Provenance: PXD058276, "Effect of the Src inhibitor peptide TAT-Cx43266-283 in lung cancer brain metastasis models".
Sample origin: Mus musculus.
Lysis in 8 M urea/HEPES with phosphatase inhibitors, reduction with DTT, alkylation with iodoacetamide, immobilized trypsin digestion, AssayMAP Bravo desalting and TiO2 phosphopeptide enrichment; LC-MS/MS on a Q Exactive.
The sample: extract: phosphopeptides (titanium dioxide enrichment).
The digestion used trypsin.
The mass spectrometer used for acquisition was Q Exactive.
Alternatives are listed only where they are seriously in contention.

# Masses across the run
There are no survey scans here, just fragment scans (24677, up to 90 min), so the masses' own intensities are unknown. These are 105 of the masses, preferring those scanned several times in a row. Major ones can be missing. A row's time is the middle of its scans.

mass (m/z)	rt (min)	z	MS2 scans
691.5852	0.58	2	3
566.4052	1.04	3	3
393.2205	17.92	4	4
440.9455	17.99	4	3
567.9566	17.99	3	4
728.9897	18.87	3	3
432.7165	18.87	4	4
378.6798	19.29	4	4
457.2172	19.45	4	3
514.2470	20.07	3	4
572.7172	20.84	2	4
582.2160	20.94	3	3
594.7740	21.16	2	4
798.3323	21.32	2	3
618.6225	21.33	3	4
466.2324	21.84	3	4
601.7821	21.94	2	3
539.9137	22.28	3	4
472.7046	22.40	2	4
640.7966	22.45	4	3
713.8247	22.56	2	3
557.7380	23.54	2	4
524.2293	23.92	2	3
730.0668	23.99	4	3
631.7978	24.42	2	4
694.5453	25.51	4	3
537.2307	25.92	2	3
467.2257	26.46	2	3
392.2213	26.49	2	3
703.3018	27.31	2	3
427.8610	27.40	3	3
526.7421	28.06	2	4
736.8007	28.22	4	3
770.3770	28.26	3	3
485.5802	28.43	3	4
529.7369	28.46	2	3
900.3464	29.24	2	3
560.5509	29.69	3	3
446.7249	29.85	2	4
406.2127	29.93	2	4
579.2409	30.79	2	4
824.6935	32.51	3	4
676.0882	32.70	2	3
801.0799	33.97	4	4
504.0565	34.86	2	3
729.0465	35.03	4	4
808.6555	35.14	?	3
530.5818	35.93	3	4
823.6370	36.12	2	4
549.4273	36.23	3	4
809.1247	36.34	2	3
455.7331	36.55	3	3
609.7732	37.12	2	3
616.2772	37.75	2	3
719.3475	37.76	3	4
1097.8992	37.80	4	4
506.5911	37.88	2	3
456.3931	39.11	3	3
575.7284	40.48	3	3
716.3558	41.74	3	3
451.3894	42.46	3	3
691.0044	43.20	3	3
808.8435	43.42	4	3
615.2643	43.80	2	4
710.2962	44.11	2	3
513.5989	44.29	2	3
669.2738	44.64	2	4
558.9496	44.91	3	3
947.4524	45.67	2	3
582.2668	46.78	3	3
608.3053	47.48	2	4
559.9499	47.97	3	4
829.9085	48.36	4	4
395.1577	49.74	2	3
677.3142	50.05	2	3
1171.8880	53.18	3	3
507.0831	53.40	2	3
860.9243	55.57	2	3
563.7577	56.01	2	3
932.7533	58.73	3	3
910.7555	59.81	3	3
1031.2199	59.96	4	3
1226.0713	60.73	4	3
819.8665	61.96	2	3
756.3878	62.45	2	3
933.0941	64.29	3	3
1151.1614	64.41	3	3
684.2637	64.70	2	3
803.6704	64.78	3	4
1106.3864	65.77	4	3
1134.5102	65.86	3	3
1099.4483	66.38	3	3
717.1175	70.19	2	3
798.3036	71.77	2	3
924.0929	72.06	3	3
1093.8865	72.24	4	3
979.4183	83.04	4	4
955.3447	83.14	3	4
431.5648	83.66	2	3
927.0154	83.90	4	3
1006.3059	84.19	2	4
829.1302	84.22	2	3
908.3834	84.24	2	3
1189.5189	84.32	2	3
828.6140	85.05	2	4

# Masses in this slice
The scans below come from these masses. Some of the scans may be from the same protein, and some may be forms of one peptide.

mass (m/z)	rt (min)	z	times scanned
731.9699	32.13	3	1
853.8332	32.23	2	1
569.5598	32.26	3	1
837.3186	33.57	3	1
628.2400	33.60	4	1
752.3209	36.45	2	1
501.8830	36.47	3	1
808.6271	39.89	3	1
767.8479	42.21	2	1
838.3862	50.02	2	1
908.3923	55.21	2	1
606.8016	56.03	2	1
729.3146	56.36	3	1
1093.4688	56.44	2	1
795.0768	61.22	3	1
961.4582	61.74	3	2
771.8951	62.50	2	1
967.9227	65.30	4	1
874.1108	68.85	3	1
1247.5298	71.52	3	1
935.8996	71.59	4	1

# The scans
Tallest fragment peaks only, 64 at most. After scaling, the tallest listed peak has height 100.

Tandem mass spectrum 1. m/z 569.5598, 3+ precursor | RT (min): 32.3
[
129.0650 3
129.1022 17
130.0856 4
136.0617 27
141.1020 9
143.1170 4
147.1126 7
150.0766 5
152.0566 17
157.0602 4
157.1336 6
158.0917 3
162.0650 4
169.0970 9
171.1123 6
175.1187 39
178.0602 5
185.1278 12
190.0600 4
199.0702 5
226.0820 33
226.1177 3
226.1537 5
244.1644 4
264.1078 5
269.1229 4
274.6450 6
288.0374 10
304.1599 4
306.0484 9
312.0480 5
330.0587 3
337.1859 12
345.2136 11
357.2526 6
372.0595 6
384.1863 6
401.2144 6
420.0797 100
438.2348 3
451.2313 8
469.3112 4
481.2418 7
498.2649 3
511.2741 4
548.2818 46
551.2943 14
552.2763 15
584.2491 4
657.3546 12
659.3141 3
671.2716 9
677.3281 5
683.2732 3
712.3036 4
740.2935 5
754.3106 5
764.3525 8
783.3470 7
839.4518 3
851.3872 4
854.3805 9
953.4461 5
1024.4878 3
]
Fragment ions: 175.1187 y1 +R; 304.1599 y2 +E; 451.2313 y3 +F; 226.1177 y3^2+; 548.2818 y4 +P; 274.6450 y4^2+; 677.3281 y5 +E; 764.3525 y6 +S; 851.3872 y7 +S; 158.0917 y1-17; 659.3141 y5-18; 269.1229 b2-17; 671.2716 b7-98
Possible peptides:
- ERSDS(ph)GGSSSEPFER (35%)
- ERSDSGGS(ph)SSEPFER (30%)
- ERS(ph)DSGGSSSEPFER (25%)
Too few site-determining ions to place the modification firmly.
Source protein: Protein PRRC2A (Prrc2a, Q7TSC1)
Likely also present: IAVAAQNC(cam)YK/2 at m/z 569.29, with 147.1126 y1; 185.1278 b2; 584.2491 y4; 712.3036 y5; 783.3470 y6; 854.3805 y7; 953.4461 y8; 1024.4878 y9

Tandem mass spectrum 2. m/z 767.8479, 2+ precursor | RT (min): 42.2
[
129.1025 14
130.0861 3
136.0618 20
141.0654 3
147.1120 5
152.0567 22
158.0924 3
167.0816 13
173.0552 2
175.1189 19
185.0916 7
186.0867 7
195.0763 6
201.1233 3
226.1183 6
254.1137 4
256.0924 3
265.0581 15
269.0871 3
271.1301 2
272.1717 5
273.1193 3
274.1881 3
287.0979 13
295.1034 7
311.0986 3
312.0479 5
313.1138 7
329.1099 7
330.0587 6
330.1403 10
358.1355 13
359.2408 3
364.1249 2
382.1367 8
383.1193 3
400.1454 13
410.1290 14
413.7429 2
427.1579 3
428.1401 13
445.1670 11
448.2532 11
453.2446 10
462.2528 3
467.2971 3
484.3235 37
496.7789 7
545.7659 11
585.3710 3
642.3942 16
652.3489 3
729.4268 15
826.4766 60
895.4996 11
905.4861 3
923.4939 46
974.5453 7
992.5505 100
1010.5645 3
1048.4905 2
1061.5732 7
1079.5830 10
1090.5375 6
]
Fragment ions: 175.1189 y1 +R; 274.1881 y2 +V; 484.3235 y4 +PL; 585.3710 y5 +T; 642.3942 y6 +G; 729.4268 y7 +S; 826.4766 y8 +P; 413.7429 y8^2+; 1090.5375 y10 +PS(ph); 545.7659 y10^2+; 173.0552 b2 +GD; 287.0979 b3 +N; 358.1355 b4 +A; 445.1670 b5 +S; 158.0924 y1-17; 467.2971 y4-17; 895.4996 y9-98; 448.2532 y9-98^2+; 992.5505 y10-98; 496.7789 y10-98^2+; 1079.5830 y11-98; 269.0871 b3-18; 427.1579 b5-18; 428.1401 b5-17; 330.1403 a4; 167.0816 int SP-18; 185.0916 int SP; 186.0867 int NA; 265.0581 int PS(ph); 273.1193 int NAS
Possible peptides:
- GDNASPS(ph)PSGTPLVR (99%)
Source protein: Superkiller complex protein 2 (Skic2, Q6NZR5)

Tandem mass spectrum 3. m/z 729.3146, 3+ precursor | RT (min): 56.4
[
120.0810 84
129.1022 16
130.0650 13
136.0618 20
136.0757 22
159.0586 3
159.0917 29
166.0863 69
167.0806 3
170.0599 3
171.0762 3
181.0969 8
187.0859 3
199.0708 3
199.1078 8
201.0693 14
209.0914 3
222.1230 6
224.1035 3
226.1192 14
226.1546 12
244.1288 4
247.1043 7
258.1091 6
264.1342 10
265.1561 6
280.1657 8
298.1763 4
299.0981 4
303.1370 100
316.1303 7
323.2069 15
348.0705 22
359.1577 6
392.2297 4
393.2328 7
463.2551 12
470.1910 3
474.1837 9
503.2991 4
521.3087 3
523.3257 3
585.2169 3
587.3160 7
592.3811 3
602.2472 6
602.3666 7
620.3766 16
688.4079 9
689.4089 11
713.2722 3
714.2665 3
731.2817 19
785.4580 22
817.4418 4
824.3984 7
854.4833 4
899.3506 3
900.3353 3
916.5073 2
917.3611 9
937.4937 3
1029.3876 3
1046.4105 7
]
Fragment ions: 166.0863 y1 +F; 265.1561 y2 +V; 463.2551 y4 +PT; 688.4079 y6 +PK; 785.4580 y7 +P; 393.2328 y7^2+; 244.1288 b2 +DK; 359.1577 b3 +D; 474.1837 b4 +D; 602.2472 b5 +Q; 731.2817 b6 +E; 917.3611 b7 +W; 1046.4105 b8 +E; 854.4833 y8-98; 226.1192 b2-18; 171.0762 b3-18^2+; 585.2169 b5-17; 713.2722 b6-18; 714.2665 b6-17; 899.3506 b7-18; 900.3353 b7-17; 1029.3876 b8-17; 181.0969 int PT-18; 199.1078 int PT; 226.1546 int PK; 258.1091 int QE; 280.1657 int PTV-18; 298.1763 int PTV; 316.1303 int EW; 323.2069 int PPK; 521.3087 int PPKPT; 523.3257 int PKPTV; 620.3766 int PPKPTV; 120.0810 imm F; 159.0917 imm W
Possible peptides:
- DKDDQEWESTS(ph)PPKPTVF (80%)
- DKDDQEWES(ph)TSPPKPTVF (15%)
- DKDDQEWEST(ph)SPPKPTVF (5%)
Too few site-determining ions to place the modification firmly.
Source protein: Death-associated protein 1 (Dap, Q91XC8)

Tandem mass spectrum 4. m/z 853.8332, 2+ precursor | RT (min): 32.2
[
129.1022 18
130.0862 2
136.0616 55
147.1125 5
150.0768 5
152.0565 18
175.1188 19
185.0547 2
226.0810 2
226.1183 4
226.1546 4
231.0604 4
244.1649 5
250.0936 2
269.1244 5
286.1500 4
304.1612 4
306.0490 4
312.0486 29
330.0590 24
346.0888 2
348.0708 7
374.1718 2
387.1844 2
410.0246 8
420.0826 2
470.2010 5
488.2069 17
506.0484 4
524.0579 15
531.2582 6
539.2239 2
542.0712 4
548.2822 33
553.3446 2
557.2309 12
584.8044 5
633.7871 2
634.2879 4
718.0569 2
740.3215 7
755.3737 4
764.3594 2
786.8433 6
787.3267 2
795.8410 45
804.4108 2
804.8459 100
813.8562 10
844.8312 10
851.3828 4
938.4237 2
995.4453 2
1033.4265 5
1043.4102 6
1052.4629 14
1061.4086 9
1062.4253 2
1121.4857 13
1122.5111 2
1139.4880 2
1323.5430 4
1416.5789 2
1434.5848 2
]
Fragment ions: 175.1188 y1 +R; 304.1612 y2 +E; 548.2822 y4 +PF; 764.3594 y6 +SE; 851.3828 y7 +S; 938.4237 y8 +S; 995.4453 y9 +G; 1052.4629 y10 +G; 286.1500 b2 +ER; 488.2069 b4 +SD; 531.2582 y4-17; 1121.4857 y11-98; 1323.5430 y13-98; 740.3215 y14-98^2+; 269.1244 b2-17; 470.2010 b4-18; 557.2309 b5-98; 1061.4086 b11-98; 1434.5848 b14-98; 804.8459 precursor-98^2+; 844.8312 precursor-18^2+; 374.1718 int EPF
Possible peptides:
- ERSDS(ph)GGSSSEPFER (98%)
Source protein: Protein PRRC2A (Prrc2a, Q7TSC1)

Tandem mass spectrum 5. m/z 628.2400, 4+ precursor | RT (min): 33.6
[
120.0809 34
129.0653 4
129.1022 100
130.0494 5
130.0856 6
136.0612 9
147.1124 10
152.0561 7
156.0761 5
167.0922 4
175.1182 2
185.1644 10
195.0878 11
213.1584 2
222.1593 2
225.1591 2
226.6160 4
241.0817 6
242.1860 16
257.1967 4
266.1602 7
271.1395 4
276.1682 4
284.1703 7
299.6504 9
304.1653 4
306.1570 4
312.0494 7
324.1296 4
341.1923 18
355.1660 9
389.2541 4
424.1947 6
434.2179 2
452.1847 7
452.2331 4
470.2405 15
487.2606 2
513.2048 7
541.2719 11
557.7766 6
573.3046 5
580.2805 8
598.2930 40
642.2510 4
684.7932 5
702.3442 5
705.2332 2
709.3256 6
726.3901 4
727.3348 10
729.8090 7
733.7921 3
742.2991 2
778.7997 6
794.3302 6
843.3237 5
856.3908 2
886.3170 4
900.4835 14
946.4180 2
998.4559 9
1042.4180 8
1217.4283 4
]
Fragment ions: 147.1124 y1 +K; 284.1703 y2 +H; 341.1923 y3 +G; 541.2719 y5 +AE; 271.1395 y5^2+; 598.2930 y6 +G; 299.6504 y6^2+; 727.3348 y7 +E; 242.1860 b2 +LK; 389.2541 b3 +F; 129.1022 y1-18; 130.0856 y1-17; 266.1602 y2-18; 226.6160 y4-18^2+; 580.2805 y6-18; 709.3256 y7-18; 355.1660 y7-18^2+; 684.7932 y13-98^2+; 742.2991 y14-98^2+; 225.1591 b2-17; 573.3046 b5-98; 702.3442 b6-98; 946.4180 b8-98; 778.7997 b13-98^2+; 843.3237 b14-98^2+; 129.0653 int GA; 167.0922 int GH-28; 195.0878 int GH; 276.1682 int KF; 324.1296 int EGH; 120.0809 imm F
Possible peptides:
- LKFS(ph)DEEDGRDS(ph)DEEGAEGHK (99%)
Source protein: Protein PRRC2A (Prrc2a, Q7TSC1)

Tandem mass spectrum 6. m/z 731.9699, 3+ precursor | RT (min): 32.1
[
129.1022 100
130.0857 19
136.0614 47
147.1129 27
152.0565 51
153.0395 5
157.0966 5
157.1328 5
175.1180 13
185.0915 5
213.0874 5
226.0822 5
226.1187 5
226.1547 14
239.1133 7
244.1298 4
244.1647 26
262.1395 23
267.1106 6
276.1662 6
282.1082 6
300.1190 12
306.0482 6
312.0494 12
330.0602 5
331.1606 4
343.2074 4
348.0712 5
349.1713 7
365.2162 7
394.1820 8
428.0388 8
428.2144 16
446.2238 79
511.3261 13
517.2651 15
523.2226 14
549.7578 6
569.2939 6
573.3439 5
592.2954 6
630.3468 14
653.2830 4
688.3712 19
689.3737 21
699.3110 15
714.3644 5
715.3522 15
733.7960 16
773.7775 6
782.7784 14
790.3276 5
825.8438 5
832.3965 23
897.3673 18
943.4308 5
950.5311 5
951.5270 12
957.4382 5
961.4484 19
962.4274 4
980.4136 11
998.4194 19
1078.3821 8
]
Fragment ions: 147.1129 y1 +K; 262.1395 y2 +D; 349.1713 y3 +S; 446.2238 y4 +P; 517.2651 y5 +A; 630.3468 y6 +L; 832.3965 y8 +SD; 961.4484 y9 +E; 549.7578 y10^2+ +H; 782.7784 b14^2+; 129.1022 y1-18; 130.0857 y1-17; 244.1298 y2-18; 331.1606 y3-18; 428.2144 y4-18; 943.4308 y9-18; 394.1820 b4-98; 523.2226 b5-98; 897.3673 b9-98; 998.4194 b10-98; 1078.3821 b10-18; 733.7960 b14-98^2+; 773.7775 b14-18^2+; 790.3276 b15-98^2+; 825.8438 b16-98^2+; 699.3110 precursor-98^3+; 157.0966 int PS-28; 185.0915 int PS; 239.1133 int TH; 267.1106 int HE; 282.1082 int PSD-18; 300.1190 int PSD
Possible peptides:
- (pyro)-QRGS(ph)ETGSETHESDLAPSDK (50%)
- (pyro)-QRGSETGS(ph)ETHESDLAPSDK (40%)
Too few site-determining ions to place the modification firmly.
Source protein: Protein PRRC2A (Prrc2a, Q7TSC1)

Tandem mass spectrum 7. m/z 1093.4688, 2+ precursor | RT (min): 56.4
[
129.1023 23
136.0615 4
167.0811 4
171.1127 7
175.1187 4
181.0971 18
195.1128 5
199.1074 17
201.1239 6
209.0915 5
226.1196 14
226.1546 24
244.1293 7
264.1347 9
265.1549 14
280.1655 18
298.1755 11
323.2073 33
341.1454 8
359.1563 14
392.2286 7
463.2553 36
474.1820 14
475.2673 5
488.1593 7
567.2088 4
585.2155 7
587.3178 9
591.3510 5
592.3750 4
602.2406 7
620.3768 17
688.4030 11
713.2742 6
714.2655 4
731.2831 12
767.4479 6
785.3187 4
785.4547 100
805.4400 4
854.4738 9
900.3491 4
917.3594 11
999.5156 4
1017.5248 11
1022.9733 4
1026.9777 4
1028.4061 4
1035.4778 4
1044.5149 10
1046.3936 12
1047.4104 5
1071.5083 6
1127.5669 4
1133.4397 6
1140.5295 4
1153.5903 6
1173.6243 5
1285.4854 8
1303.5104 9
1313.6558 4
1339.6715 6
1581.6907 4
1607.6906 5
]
Fragment ions: 265.1549 y2 +VF; 463.2553 y4 +PT; 591.3510 y5 +K; 688.4030 y6 +P; 785.4547 y7 +P; 1140.5295 y10 +STS(ph); 244.1293 b2 +DK; 359.1563 b3 +D; 474.1820 b4 +D; 602.2406 b5 +Q; 731.2831 b6 +E; 917.3594 b7 +W; 1133.4397 b9 +ES; 767.4479 y7-18; 854.4738 y8-98; 226.1196 b2-18; 341.1454 b3-18; 585.2155 b5-17; 713.2742 b6-18; 1303.5104 b11-98; 171.1127 int PT-28; 181.0971 int PT-18; 195.1128 int PP; 199.1074 int PT; 201.1239 int TV; 226.1546 int PK; 280.1655 int PTV-18; 298.1755 int PTV; 323.2073 int PPK; 488.1593 int DDQE; 620.3768 int PPKPTV
Possible peptides:
- DKDDQEWESTS(ph)PPKPTVF (98%)
Source protein: Death-associated protein 1 (Dap, Q91XC8)

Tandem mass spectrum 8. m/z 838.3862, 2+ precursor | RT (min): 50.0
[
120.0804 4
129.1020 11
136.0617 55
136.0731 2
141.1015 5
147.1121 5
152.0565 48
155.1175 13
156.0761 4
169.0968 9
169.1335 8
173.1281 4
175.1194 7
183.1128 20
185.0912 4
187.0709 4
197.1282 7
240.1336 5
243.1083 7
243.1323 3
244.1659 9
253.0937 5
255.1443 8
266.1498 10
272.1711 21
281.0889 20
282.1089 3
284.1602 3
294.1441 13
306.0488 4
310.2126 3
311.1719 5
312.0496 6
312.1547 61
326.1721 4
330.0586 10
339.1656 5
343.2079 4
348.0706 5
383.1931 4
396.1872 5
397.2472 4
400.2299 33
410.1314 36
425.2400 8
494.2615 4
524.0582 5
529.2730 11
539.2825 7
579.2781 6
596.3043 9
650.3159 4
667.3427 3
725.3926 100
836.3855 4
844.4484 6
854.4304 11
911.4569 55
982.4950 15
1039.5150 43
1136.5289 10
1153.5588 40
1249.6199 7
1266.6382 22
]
Fragment ions: 175.1194 y1 +R; 272.1711 y2 +P; 343.2079 y3 +A; 400.2299 y4 +G; 529.2730 y5 +E; 725.3926 y7 +PV; 854.4304 y8 +E; 911.4569 y9 +G; 982.4950 y10 +A; 1039.5150 y11 +G; 1153.5588 y12 +N; 1266.6382 y13 +L; 281.0889 b2 +S(ph)L; 410.1314 b3 +E; 255.1443 y2-17; 1136.5289 y12-17; 1249.6199 y13-17; 183.1128 b2-98; 312.1547 b3-98; 425.2400 b4-98; 539.2825 b5-98; 596.3043 b6-98; 667.3427 b7-98; 253.0937 a2; 141.1015 int AP-28; 169.0968 int AP; 169.1335 int PV-28; 187.0709 int GE; 197.1282 int PV; 243.1083 int NGA; 243.1323 int LE; 326.1721 int EPV; 383.1931 int GEPV
Possible peptides:
- S(ph)LELNGAGEPVEGAPR (99%)
Source protein: Striatin-4 (Strn4, P58404)

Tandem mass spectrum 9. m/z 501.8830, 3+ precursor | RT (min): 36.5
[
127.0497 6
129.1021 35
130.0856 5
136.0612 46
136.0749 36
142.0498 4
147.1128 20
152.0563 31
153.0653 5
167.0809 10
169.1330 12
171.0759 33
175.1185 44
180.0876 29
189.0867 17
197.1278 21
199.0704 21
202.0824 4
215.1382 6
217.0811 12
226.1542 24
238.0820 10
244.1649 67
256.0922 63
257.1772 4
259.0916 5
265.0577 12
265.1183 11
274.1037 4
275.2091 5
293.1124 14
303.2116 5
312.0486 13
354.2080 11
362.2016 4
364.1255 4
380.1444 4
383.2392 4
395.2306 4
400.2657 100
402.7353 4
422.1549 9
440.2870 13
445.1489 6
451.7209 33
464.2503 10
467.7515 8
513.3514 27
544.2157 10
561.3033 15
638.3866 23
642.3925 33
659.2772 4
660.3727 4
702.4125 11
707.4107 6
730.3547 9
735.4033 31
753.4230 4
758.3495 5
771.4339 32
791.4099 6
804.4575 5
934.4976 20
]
Fragment ions: 175.1185 y1 +R; 303.2116 y2 +K; 400.2657 y3 +P; 513.3514 y4 +I; 257.1772 y4^2+; 642.3925 y5 +E; 771.4339 y6 +E; 934.4976 y7 +Y; 467.7515 y7^2+; 383.2392 y3-17; 753.4230 y6-18; 199.0704 b2-98; 256.0922 b3-98; 274.1037 int EGS; 380.1444 int SEY; 422.1549 int EYE; 136.0749 imm Y
Possible peptides:
- S(ph)EGSEYEEIPKR (45%)
- SEGS(ph)EYEEIPKR (35%)
- SEGS(ph)EYEELPKR (15%)
Source protein: Protein PRRC2A (Prrc2a, Q7TSC1)

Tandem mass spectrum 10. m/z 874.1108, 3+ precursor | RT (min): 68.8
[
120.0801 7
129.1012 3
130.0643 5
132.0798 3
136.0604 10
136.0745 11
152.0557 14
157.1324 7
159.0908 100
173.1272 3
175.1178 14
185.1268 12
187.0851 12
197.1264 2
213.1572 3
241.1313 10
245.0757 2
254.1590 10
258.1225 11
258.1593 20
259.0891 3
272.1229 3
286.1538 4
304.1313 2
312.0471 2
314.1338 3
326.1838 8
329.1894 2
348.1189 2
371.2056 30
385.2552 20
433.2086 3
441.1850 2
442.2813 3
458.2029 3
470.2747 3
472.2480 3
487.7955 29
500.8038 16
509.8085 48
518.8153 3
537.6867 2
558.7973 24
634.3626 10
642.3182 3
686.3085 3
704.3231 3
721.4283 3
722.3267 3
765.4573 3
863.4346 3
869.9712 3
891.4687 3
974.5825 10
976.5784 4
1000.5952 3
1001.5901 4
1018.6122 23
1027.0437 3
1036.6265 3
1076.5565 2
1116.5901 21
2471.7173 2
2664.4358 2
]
Fragment ions: 175.1178 y1 +R; 385.2552 y3 +PL; 863.4346 y7; 1116.5901 y9 +PR; 558.7973 y9^2+; 185.1268 b2 +LA; 371.2056 b3 +W; 470.2747 b4 +V; 642.3182 b6 +GD; 765.4573 y7-98; 1018.6122 y9-98; 509.8085 y9-98^2+; 891.4687 y16-98^2+; 1027.0437 y19-98^2+; 1076.5565 y20-98^2+; 157.1324 a2; 442.2813 a4; 254.1590 int PR; 258.1225 int AW; 258.1593 int WV-28; 272.1229 int VGD; 286.1538 int WV; 314.1338 int PTD; 458.2029 int WVGD; 120.0801 imm F; 159.0908 imm W
Possible peptides:
- LAWVGDVFTTTPTDPRPLTS(ph)PLR (85%)
- LAWVGDVFTTTPTDPRPLT(ph)SPLR (5%)
Too few site-determining ions to place the modification firmly.
Source protein: Protein PRRC2A (Prrc2a, Q7TSC1)

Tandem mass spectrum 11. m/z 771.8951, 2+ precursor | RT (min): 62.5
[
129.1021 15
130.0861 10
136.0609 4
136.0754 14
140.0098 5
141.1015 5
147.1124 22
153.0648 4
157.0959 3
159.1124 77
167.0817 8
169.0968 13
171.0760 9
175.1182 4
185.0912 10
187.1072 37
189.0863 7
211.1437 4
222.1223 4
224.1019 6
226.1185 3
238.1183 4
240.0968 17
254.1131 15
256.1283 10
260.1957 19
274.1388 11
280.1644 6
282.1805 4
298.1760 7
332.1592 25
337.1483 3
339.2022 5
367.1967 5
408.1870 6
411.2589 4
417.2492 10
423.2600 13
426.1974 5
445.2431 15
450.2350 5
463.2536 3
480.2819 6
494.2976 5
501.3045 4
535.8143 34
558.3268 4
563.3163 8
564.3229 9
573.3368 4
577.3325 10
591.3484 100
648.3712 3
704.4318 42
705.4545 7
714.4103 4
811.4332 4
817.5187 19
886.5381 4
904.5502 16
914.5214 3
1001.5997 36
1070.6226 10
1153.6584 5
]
Fragment ions: 147.1124 y1 +K; 260.1957 y2 +L; 423.2600 y3 +Y; 494.2976 y4 +A; 591.3484 y5 +P; 704.4318 y6 +L; 817.5187 y7 +I; 904.5502 y8 +S; 1001.5997 y9 +P; 501.3045 y9^2+; 187.1072 b2 +SV; 274.1388 b3 +S; 129.1021 y1-18; 130.0861 y1-17; 886.5381 y8-18; 1070.6226 y10-98; 535.8143 y10-98^2+; 169.0968 b2-18; 256.1283 b3-18; 159.1124 a2; 157.0959 int PS-28; 167.0817 int PS-18; 171.0760 int ST-18; 185.0912 int PS; 189.0863 int ST; 211.1437 int LP; 280.1644 int PSI-18; 282.1805 int LPA; 298.1760 int PSI; 332.1592 int PAY; 411.2589 int PSIL; 445.2431 int LPAY; 136.0754 imm Y
Possible peptides:
- SVSTS(ph)PSILPAYLK (99%)
Source protein: G protein-regulated inducer of neurite outgrowth 3 (Gprin3, Q8BWS5)

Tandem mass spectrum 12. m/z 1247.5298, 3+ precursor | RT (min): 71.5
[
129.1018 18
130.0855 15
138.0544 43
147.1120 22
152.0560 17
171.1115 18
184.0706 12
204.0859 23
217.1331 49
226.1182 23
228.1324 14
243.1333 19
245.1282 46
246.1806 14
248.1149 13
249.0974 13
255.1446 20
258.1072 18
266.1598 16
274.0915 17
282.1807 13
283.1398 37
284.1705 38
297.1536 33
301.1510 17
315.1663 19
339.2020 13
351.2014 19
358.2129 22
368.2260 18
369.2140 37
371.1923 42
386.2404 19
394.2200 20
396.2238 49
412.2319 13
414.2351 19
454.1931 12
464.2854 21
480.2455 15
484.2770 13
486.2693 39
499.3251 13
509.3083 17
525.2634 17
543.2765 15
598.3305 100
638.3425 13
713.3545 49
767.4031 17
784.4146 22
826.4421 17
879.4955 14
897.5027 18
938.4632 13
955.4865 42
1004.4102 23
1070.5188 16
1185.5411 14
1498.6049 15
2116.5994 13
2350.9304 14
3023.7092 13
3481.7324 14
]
Fragment ions: 147.1120 y1 +K; 284.1705 y2 +H; 412.2319 y3 +Q; 598.3305 y5 +SV; 713.3545 y6 +D; 826.4421 y7 +L; 955.4865 y8 +E; 1070.5188 y9 +D; 1185.5411 y10 +D; 171.1115 b2 +LG; 228.1324 b3 +G; 315.1663 b4 +S; 414.2351 b5 +V; 784.4146 b8 +LEQ; 897.5027 b9 +I; 129.1018 y1-18; 130.0855 y1-17; 266.1598 y2-18; 394.2200 y3-18; 938.4632 y8-17; 1498.6049 y13-98; 297.1536 b4-18; 396.2238 b5-18; 509.3083 b6-18; 638.3425 b7-18; 767.4031 b8-17; 879.4955 b9-18; 386.2404 a5; 217.1331 int PF-28; 243.1333 int LE; 245.1282 int PF; 258.1072 int EQ; 301.1510 int GGSV; 339.2020 int QIP; 358.2129 int IPF; 371.1923 int LEQ; 484.2770 int LEQI; 486.2693 int QIPF
Possible peptides:
- LGGSVLEQIPFLQNC(cam)EDEDS(ph)DEDDELDSVQHK (98%)
Source protein: Striatin-4 (Strn4, P58404)

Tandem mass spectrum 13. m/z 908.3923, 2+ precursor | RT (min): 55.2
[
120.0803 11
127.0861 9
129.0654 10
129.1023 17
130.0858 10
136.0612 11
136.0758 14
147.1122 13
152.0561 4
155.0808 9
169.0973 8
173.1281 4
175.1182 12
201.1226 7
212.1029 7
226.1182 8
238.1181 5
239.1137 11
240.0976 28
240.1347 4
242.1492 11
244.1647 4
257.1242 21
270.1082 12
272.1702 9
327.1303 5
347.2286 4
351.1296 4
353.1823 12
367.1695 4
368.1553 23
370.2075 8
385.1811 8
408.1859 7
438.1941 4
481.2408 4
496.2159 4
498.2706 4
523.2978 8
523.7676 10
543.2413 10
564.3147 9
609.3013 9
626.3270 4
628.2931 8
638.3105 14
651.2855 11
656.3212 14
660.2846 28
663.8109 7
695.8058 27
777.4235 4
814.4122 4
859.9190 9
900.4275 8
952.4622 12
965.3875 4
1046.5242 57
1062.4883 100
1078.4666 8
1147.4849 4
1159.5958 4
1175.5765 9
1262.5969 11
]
Fragment ions: 175.1182 y1 +R; 1062.4883 y9; 1175.5765 y10 +L; 1262.5969 y11 +S; 240.1347 b3-98; 543.2413 b6-98; 656.3212 b7-98
Possible peptides:
- LGS(ph)SESLPC(cam)TAEELSR (45%)
- LGSS(ph)ESLPC(cam)TAEELSR (35%)
- LGSSES(ph)LPC(cam)TAEELSR (5%)
Too few site-determining ions to place the modification firmly.
Source protein: Serine/threonine-protein kinase D2 (Prkd2, Q8BZ03)

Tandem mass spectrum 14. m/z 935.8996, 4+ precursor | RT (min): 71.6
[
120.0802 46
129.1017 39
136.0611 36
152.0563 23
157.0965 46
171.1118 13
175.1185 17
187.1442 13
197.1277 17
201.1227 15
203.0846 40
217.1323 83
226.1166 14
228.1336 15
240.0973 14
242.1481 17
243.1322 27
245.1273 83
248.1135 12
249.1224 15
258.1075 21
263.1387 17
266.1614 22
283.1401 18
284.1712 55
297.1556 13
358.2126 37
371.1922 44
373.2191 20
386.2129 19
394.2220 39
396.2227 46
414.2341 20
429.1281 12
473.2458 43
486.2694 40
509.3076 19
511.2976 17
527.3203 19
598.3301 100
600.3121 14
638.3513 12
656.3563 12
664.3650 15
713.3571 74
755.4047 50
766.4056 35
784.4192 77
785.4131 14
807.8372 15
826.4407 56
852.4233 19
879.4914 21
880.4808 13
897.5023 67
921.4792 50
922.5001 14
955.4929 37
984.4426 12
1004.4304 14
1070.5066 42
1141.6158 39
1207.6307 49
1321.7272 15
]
Same neutral mass as scan 12, at another charge and at about the same time. The peaks in common include scan 12's b5, b8, b9, y2, y5, y6, y7 and y9.
Fragment ions: 284.1712 y2 +HK; 511.2976 y4 +VQ; 598.3301 y5 +S; 713.3571 y6 +D; 826.4407 y7 +L; 1070.5066 y9 +DE; 171.1118 b2 +LG; 228.1336 b3 +G; 414.2341 b5 +SV; 527.3203 b6 +L; 656.3563 b7 +E; 784.4192 b8 +Q; 897.5023 b9 +I; 1141.6158 b11 +PF; 129.1017 y1-18; 266.1614 y2-18; 394.2220 y3-18; 297.1556 b4-18; 396.2227 b5-18; 509.3076 b6-18; 638.3513 b7-18; 766.4056 b8-18; 879.4914 b9-18; 880.4808 b9-17; 217.1323 int PF-28; 240.0973 int EQ-18; 242.1481 int QI; 243.1322 int LE; 245.1273 int PF; 258.1075 int EQ; 358.2126 int IPF; 371.1922 int LEQ; 486.2694 int QIPF; 600.3121 int PFLQN; 120.0802 imm F
Possible peptides:
- LGGSVLEQIPFLQNC(cam)EDEDS(ph)DEDDELDSVQHK (90%)
Source protein: Striatin-4 (Strn4, P58404)

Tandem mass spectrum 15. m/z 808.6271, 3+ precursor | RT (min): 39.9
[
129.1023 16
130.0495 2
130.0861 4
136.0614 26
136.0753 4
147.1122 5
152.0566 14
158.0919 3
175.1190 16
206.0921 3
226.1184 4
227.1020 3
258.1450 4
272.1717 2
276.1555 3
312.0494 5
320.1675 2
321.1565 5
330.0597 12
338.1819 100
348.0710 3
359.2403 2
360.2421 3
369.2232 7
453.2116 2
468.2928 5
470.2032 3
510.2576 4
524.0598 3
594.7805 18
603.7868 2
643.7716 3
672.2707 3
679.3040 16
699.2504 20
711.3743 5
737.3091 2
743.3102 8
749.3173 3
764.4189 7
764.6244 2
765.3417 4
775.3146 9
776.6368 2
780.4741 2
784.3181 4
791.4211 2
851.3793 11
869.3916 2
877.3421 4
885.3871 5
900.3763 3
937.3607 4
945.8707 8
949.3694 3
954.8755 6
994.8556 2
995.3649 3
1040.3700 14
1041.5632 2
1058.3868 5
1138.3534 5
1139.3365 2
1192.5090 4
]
Fragment ions: 175.1190 y1 +R; 338.1819 y2 +Y; 453.2116 y3 +D; 679.3040 y5 +PE; 643.7716 y9^2+; 470.2032 b4; 1138.3534 b9; 158.0919 y1-17; 321.1565 y2-17; 885.3871 y7-98; 594.7805 y9-98^2+; 765.3417 y12-98^2+; 699.2504 b6-98; 1040.3700 b9-98; 672.2707 b11-98^2+; 937.3607 b15-98^2+; 994.8556 b16-98^2+; 227.1020 int PE; 136.0753 imm Y; 995.3649 b16-98^2+ isotope
Possible peptides:
- (pyro)-QSDRC(cam)S(ph)PEDFRHS(ph)PEDYR (90%)
Source protein: RNA-binding protein 12B-B (Rbm12b2, Q66JV4)

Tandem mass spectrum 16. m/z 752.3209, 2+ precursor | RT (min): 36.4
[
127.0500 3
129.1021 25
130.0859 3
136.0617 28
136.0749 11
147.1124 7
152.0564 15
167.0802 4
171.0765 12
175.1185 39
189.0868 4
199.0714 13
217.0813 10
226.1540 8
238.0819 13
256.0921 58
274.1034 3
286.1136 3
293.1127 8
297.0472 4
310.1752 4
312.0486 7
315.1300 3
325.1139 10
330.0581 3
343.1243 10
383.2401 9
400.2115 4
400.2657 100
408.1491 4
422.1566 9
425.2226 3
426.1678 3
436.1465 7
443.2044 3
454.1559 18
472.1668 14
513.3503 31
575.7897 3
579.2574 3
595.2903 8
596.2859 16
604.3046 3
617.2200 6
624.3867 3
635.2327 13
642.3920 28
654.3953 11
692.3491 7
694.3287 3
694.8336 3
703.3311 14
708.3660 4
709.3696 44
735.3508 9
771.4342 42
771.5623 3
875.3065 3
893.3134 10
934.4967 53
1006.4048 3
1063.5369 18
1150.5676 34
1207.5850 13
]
Fragment ions: 175.1185 y1 +R; 400.2657 y3 +PK; 513.3503 y4 +I; 642.3920 y5 +E; 771.4342 y6 +E; 934.4967 y7 +Y; 1063.5369 y8 +E; 1150.5676 y9 +S; 575.7897 y9^2+; 1207.5850 y10 +G; 604.3046 y10^2+; 297.0472 b2 +S(ph)E; 383.2401 y3-17; 624.3867 y5-18; 595.2903 y10-18^2+; 199.0714 b2-98; 256.0921 b3-98; 343.1243 b4-98; 472.1668 b5-98; 635.2327 b6-98; 893.3134 b8-98; 1006.4048 b9-98; 703.3311 precursor-98^2+; 189.0868 int SE-28; 217.0813 int SE; 226.1540 int PK; 274.1034 int EGS; 293.1127 int EY; 422.1566 int EYE; 136.0749 imm Y
Possible peptides:
- S(ph)EGSEYEEIPKR (70%)
- S(ph)EGSEYEELPKR (30%)
Mass alone cannot separate the I and L versions.
Source protein: Protein PRRC2A (Prrc2a, Q7TSC1)

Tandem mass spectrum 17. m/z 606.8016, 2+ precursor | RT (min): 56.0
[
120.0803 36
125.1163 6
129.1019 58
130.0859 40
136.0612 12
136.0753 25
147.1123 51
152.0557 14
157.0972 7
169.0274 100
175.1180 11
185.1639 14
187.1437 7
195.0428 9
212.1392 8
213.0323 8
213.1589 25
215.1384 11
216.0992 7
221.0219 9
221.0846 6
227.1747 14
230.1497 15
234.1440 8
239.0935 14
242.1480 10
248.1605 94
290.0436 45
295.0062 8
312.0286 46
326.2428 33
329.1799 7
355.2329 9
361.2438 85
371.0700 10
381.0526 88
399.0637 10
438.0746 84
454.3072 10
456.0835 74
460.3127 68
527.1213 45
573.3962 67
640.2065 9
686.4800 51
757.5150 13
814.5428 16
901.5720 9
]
Fragment ions: 147.1123 y1 +K; 248.1605 y2 +T; 361.2438 y3 +L; 460.3127 y4 +V; 573.3962 y5 +I; 686.4800 y6 +I; 757.5150 y7 +A; 814.5428 y8 +G; 901.5720 y9 +S; 312.0286 b2 +C(triox)C(cam); 399.0637 b3 +S; 456.0835 b4 +G; 527.1213 b5 +A; 640.2065 b6 +I; 129.1019 y1-18; 130.0859 y1-17; 230.1497 y2-18; 381.0526 b3-18; 438.0746 b4-18; 371.0700 a3; 185.1639 int IV-28; 187.1437 int LT-28; 213.1589 int IV; 215.1384 int LT; 216.0992 int SGA; 227.1747 int II; 242.1480 int GAI; 326.2428 int IIV; 329.1799 int SGAI; 355.2329 int GAII
Possible peptides:
- C(triox)C(cam)SGAIIVLTK (90%)
Source protein: Pyruvate kinase PKM (Pkm, P52480)

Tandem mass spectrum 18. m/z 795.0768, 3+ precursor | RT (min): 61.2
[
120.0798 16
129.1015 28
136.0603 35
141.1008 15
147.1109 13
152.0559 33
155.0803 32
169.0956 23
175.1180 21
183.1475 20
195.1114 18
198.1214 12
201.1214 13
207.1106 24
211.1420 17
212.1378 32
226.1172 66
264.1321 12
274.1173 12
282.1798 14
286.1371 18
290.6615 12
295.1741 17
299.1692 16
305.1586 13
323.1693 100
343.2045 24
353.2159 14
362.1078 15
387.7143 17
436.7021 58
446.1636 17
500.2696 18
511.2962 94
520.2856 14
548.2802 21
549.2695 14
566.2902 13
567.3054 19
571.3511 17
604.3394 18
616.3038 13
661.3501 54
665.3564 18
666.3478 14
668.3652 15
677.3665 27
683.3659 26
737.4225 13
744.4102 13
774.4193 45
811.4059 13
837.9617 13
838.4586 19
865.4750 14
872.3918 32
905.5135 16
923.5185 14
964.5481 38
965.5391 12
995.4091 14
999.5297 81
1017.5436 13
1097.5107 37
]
Fragment ions: 175.1180 y1 +R; 343.2045 y3 +PA; 511.2962 y5 +PA; 872.3918 y8 +PPS(ph); 436.7021 y8^2+; 1097.5107 y11 +PGA; 286.1371 b3 +EGV; 683.3659 b7; 964.5481 b10 +PLA; 290.6615 y6-98^2+; 677.3665 y7-98; 774.4193 y8-98; 387.7143 y8-98^2+; 999.5297 y11-98; 500.2696 y11-98^2+; 661.3501 y14-98^2+; 566.2902 b6-18; 665.3564 b7-18; 666.3478 b7-17; 141.1008 int AP-28; 155.0803 int PG; 169.0956 int AP; 183.1475 int PL-28; 195.1114 int PP; 198.1214 int PQ-28; 211.1420 int PL; 226.1172 int PQ; 282.1798 int PLA; 299.1692 int LGQ; 323.1693 int PPQ; 362.1078 int PPS(ph); 548.2802 int PPQPGA; 604.3394 int PLAPPQ
Possible peptides:
- EGVLGQVPLAPPQPGAPPS(ph)PAPAR (90%)
Source protein: Protein PRRC2A (Prrc2a, Q7TSC1)

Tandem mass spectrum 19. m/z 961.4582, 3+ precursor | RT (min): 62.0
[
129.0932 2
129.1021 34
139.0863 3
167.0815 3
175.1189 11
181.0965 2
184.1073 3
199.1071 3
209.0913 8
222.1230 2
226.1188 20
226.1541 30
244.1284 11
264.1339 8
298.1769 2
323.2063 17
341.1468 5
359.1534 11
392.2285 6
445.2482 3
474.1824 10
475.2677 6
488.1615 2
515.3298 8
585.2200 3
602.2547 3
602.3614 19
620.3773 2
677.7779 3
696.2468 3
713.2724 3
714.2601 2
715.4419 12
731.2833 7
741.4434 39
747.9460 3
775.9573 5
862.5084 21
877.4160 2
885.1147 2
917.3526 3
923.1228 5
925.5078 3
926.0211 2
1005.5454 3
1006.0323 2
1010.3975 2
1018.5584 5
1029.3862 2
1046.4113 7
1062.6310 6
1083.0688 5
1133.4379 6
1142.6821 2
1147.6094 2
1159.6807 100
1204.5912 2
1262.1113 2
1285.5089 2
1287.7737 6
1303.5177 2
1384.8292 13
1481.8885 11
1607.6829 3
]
Relative to scan 7, the neutral mass is about 696.43 Da heavier. Recurring here: that scan's b2, b3, b4, b6, b7 and b9. Moved by the same mass: that scan's y4 to 1159.6807 (y11 here), y5 to 1287.7737 (y12 here), y6 to 1384.8292 (y13 here), y7 to 1481.8885 (y14 here).
Fragment ions: 175.1189 y1 +R; 515.3298 y5; 602.3614 y6 +S; 715.4419 y7 +I; 862.5084 y8 +F; 1062.6310 y10 +TV; 1159.6807 y11 +P; 1287.7737 y12 +K; 1384.8292 y13 +P; 1481.8885 y14 +P; 741.4434 y14^2+; 244.1284 b2 +DK; 359.1534 b3 +D; 474.1824 b4 +D; 731.2833 b6 +QE; 917.3526 b7 +W; 1046.4113 b8 +E; 1133.4379 b9 +S; 775.9573 y15-98^2+; 226.1188 b2-18; 341.1468 b3-18; 585.2200 b5-17; 713.2724 b6-18; 714.2601 b6-17; 1029.3862 b8-17; 1303.5177 b11-98; 181.0965 int PT-18; 199.1071 int PT; 226.1541 int PK; 298.1769 int PTV; 323.2063 int PPK; 488.1615 int DDQE; 620.3773 int PPKPTV
Possible peptides:
- DKDDQEWESTS(ph)PPKPTVFISGVIAR (98%)
Source protein: Death-associated protein 1 (Dap, Q91XC8)

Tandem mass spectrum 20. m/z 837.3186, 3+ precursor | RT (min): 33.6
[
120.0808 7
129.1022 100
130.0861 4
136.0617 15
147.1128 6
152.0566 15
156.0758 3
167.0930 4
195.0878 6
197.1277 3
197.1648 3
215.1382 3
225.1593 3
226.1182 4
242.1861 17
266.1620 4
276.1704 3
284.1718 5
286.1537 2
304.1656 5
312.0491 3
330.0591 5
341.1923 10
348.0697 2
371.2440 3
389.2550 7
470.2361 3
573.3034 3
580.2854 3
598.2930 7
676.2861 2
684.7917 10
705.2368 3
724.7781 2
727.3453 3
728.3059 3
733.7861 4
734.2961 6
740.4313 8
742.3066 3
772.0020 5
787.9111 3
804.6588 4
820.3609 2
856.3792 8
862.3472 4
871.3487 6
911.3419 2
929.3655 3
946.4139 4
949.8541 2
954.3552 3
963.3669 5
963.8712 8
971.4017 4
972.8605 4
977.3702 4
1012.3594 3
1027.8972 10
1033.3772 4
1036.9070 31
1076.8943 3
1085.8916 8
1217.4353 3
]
Same neutral mass as scan 5, in a different charge state and at about the same time. Shared peaks include that scan's b2, b3, y1, y2, y3 and y6.
Fragment ions: 147.1128 y1 +K; 284.1718 y2 +H; 341.1923 y3 +G; 470.2361 y4 +E; 598.2930 y6 +GA; 856.3792 y8 +EE; 971.4017 y9 +D; 733.7861 y13^2+; 242.1861 b2 +LK; 389.2550 b3 +F; 929.3655 b7; 129.1022 y1-18; 130.0861 y1-17; 266.1620 y2-18; 580.2854 y6-18; 684.7917 y13-98^2+; 724.7781 y13-18^2+; 742.3066 y14-98^2+; 871.3487 y16-98^2+; 1085.8916 y19-98^2+; 225.1593 b2-17; 371.2440 b3-18; 573.3034 b5-98; 946.4139 b8-98; 804.6588 precursor-98^3+; 120.0808 imm F
Possible peptides:
- LKFS(ph)DEEDGRDS(ph)DEEGAEGHK (99%)
Source protein: Protein PRRC2A (Prrc2a, Q7TSC1)

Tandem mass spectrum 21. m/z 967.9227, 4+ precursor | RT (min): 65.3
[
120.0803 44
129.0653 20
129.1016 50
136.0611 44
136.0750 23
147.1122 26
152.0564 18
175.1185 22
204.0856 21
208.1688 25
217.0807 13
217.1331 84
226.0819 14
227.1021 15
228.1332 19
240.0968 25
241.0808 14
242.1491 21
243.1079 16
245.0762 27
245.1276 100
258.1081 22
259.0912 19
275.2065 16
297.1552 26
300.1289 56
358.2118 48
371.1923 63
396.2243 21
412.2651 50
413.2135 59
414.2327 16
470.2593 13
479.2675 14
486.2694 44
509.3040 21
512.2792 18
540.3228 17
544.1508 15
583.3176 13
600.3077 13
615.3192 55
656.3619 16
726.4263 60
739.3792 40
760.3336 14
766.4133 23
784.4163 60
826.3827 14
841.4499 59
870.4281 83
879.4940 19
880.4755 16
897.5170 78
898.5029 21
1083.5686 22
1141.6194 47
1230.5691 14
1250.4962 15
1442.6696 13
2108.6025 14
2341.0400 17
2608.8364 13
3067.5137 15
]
Against scan 14, this peptide measures about 128.09 Da heavier. Shared peaks include that scan's b3, b5, b7, b8 and b11. Moved by the same mass: scan 14's y2 to 412.2651 (y3 here), y5 to 726.4263 (y6 here), y6 to 841.4499 (y7 here).
Fragment ions: 147.1122 y1 +K; 275.2065 y2 +K; 412.2651 y3 +H; 540.3228 y4 +Q; 726.4263 y6 +SV; 841.4499 y7 +D; 1083.5686 y9 +EL; 1442.6696 y12 +EDD; 228.1332 b3 +LGG; 414.2327 b5 +SV; 656.3619 b7 +LE; 784.4163 b8 +Q; 1141.6194 b11 +IPF; 129.1016 y1-18; 297.1552 b4-18; 396.2243 b5-18; 509.3040 b6-18; 766.4133 b8-18; 879.4940 b9-18; 880.4755 b9-17; 358.2118 int IPF; 371.1923 int LEQ; 470.2593 int VLEQ; 486.2694 int QIPF; 600.3077 int PFLQN; 120.0803 imm F
Possible peptides:
- LGGSVLEQIPFLQNC(cam)EDEDS(ph)DEDDELDSVQHKK (90%)
Source protein: Striatin-4 (Strn4, P58404)

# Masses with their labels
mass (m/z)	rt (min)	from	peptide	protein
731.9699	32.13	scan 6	(pyro)-QRGS(ph)ETGSETHESDLAPSDK (site uncertain)	Prrc2a
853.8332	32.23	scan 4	ERSDS(ph)GGSSSEPFER	Prrc2a
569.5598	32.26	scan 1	ERSDS(ph)GGSSSEPFER (site uncertain)	Prrc2a
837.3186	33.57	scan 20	LKFS(ph)DEEDGRDS(ph)DEEGAEGHK	Prrc2a
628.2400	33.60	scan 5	LKFS(ph)DEEDGRDS(ph)DEEGAEGHK	Prrc2a
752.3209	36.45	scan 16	S(ph)EGSEYEEIPKR (I or L uncertain)	Prrc2a
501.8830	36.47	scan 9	S(ph)EGSEYEEIPKR (site uncertain)	Prrc2a
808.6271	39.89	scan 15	(pyro)-QSDRC(cam)S(ph)PEDFRHS(ph)PEDYR	Rbm12b2
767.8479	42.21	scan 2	GDNASPS(ph)PSGTPLVR	Skic2
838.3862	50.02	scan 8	S(ph)LELNGAGEPVEGAPR	Strn4
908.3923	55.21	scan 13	LGS(ph)SESLPC(cam)TAEELSR (site uncertain)	Prkd2
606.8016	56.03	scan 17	C(triox)C(cam)SGAIIVLTK	Pkm
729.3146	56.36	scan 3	DKDDQEWESTS(ph)PPKPTVF (site uncertain)	Dap
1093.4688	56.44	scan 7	DKDDQEWESTS(ph)PPKPTVF	Dap
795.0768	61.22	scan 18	EGVLGQVPLAPPQPGAPPS(ph)PAPAR	Prrc2a
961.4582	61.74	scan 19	DKDDQEWESTS(ph)PPKPTVFISGVIAR	Dap
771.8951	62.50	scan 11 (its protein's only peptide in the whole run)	SVSTS(ph)PSILPAYLK	Gprin3 (rests on one peptide)
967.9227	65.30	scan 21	LGGSVLEQIPFLQNC(cam)EDEDS(ph)DEDDELDSVQHKK	Strn4
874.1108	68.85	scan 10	LAWVGDVFTTTPTDPRPLTS(ph)PLR (site uncertain)	Prrc2a
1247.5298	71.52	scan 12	LGGSVLEQIPFLQNC(cam)EDEDS(ph)DEDDELDSVQHK	Strn4
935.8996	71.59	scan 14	LGGSVLEQIPFLQNC(cam)EDEDS(ph)DEDDELDSVQHK	Strn4

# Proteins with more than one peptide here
- Scans 1, 4, 5, 6, 9, 10, 16, 18 and 20: 6 peptides of Protein PRRC2A (Prrc2a, Q7TSC1). These scans cover residues 339-359, 757-771, 789-811, 1087-1098, 1101-1120 and 1127-1150 of its 2158 residues.
- Scans 3, 7 and 19: 2 peptides of Death-associated protein 1 (Dap, Q91XC8). These scans cover residues 41-65 of its 102 residues.
- Scans 8, 12, 14 and 21: 3 peptides of Striatin-4 (Strn4, P58404). These scans cover residues 206-221 and 257-289 of its 760 residues.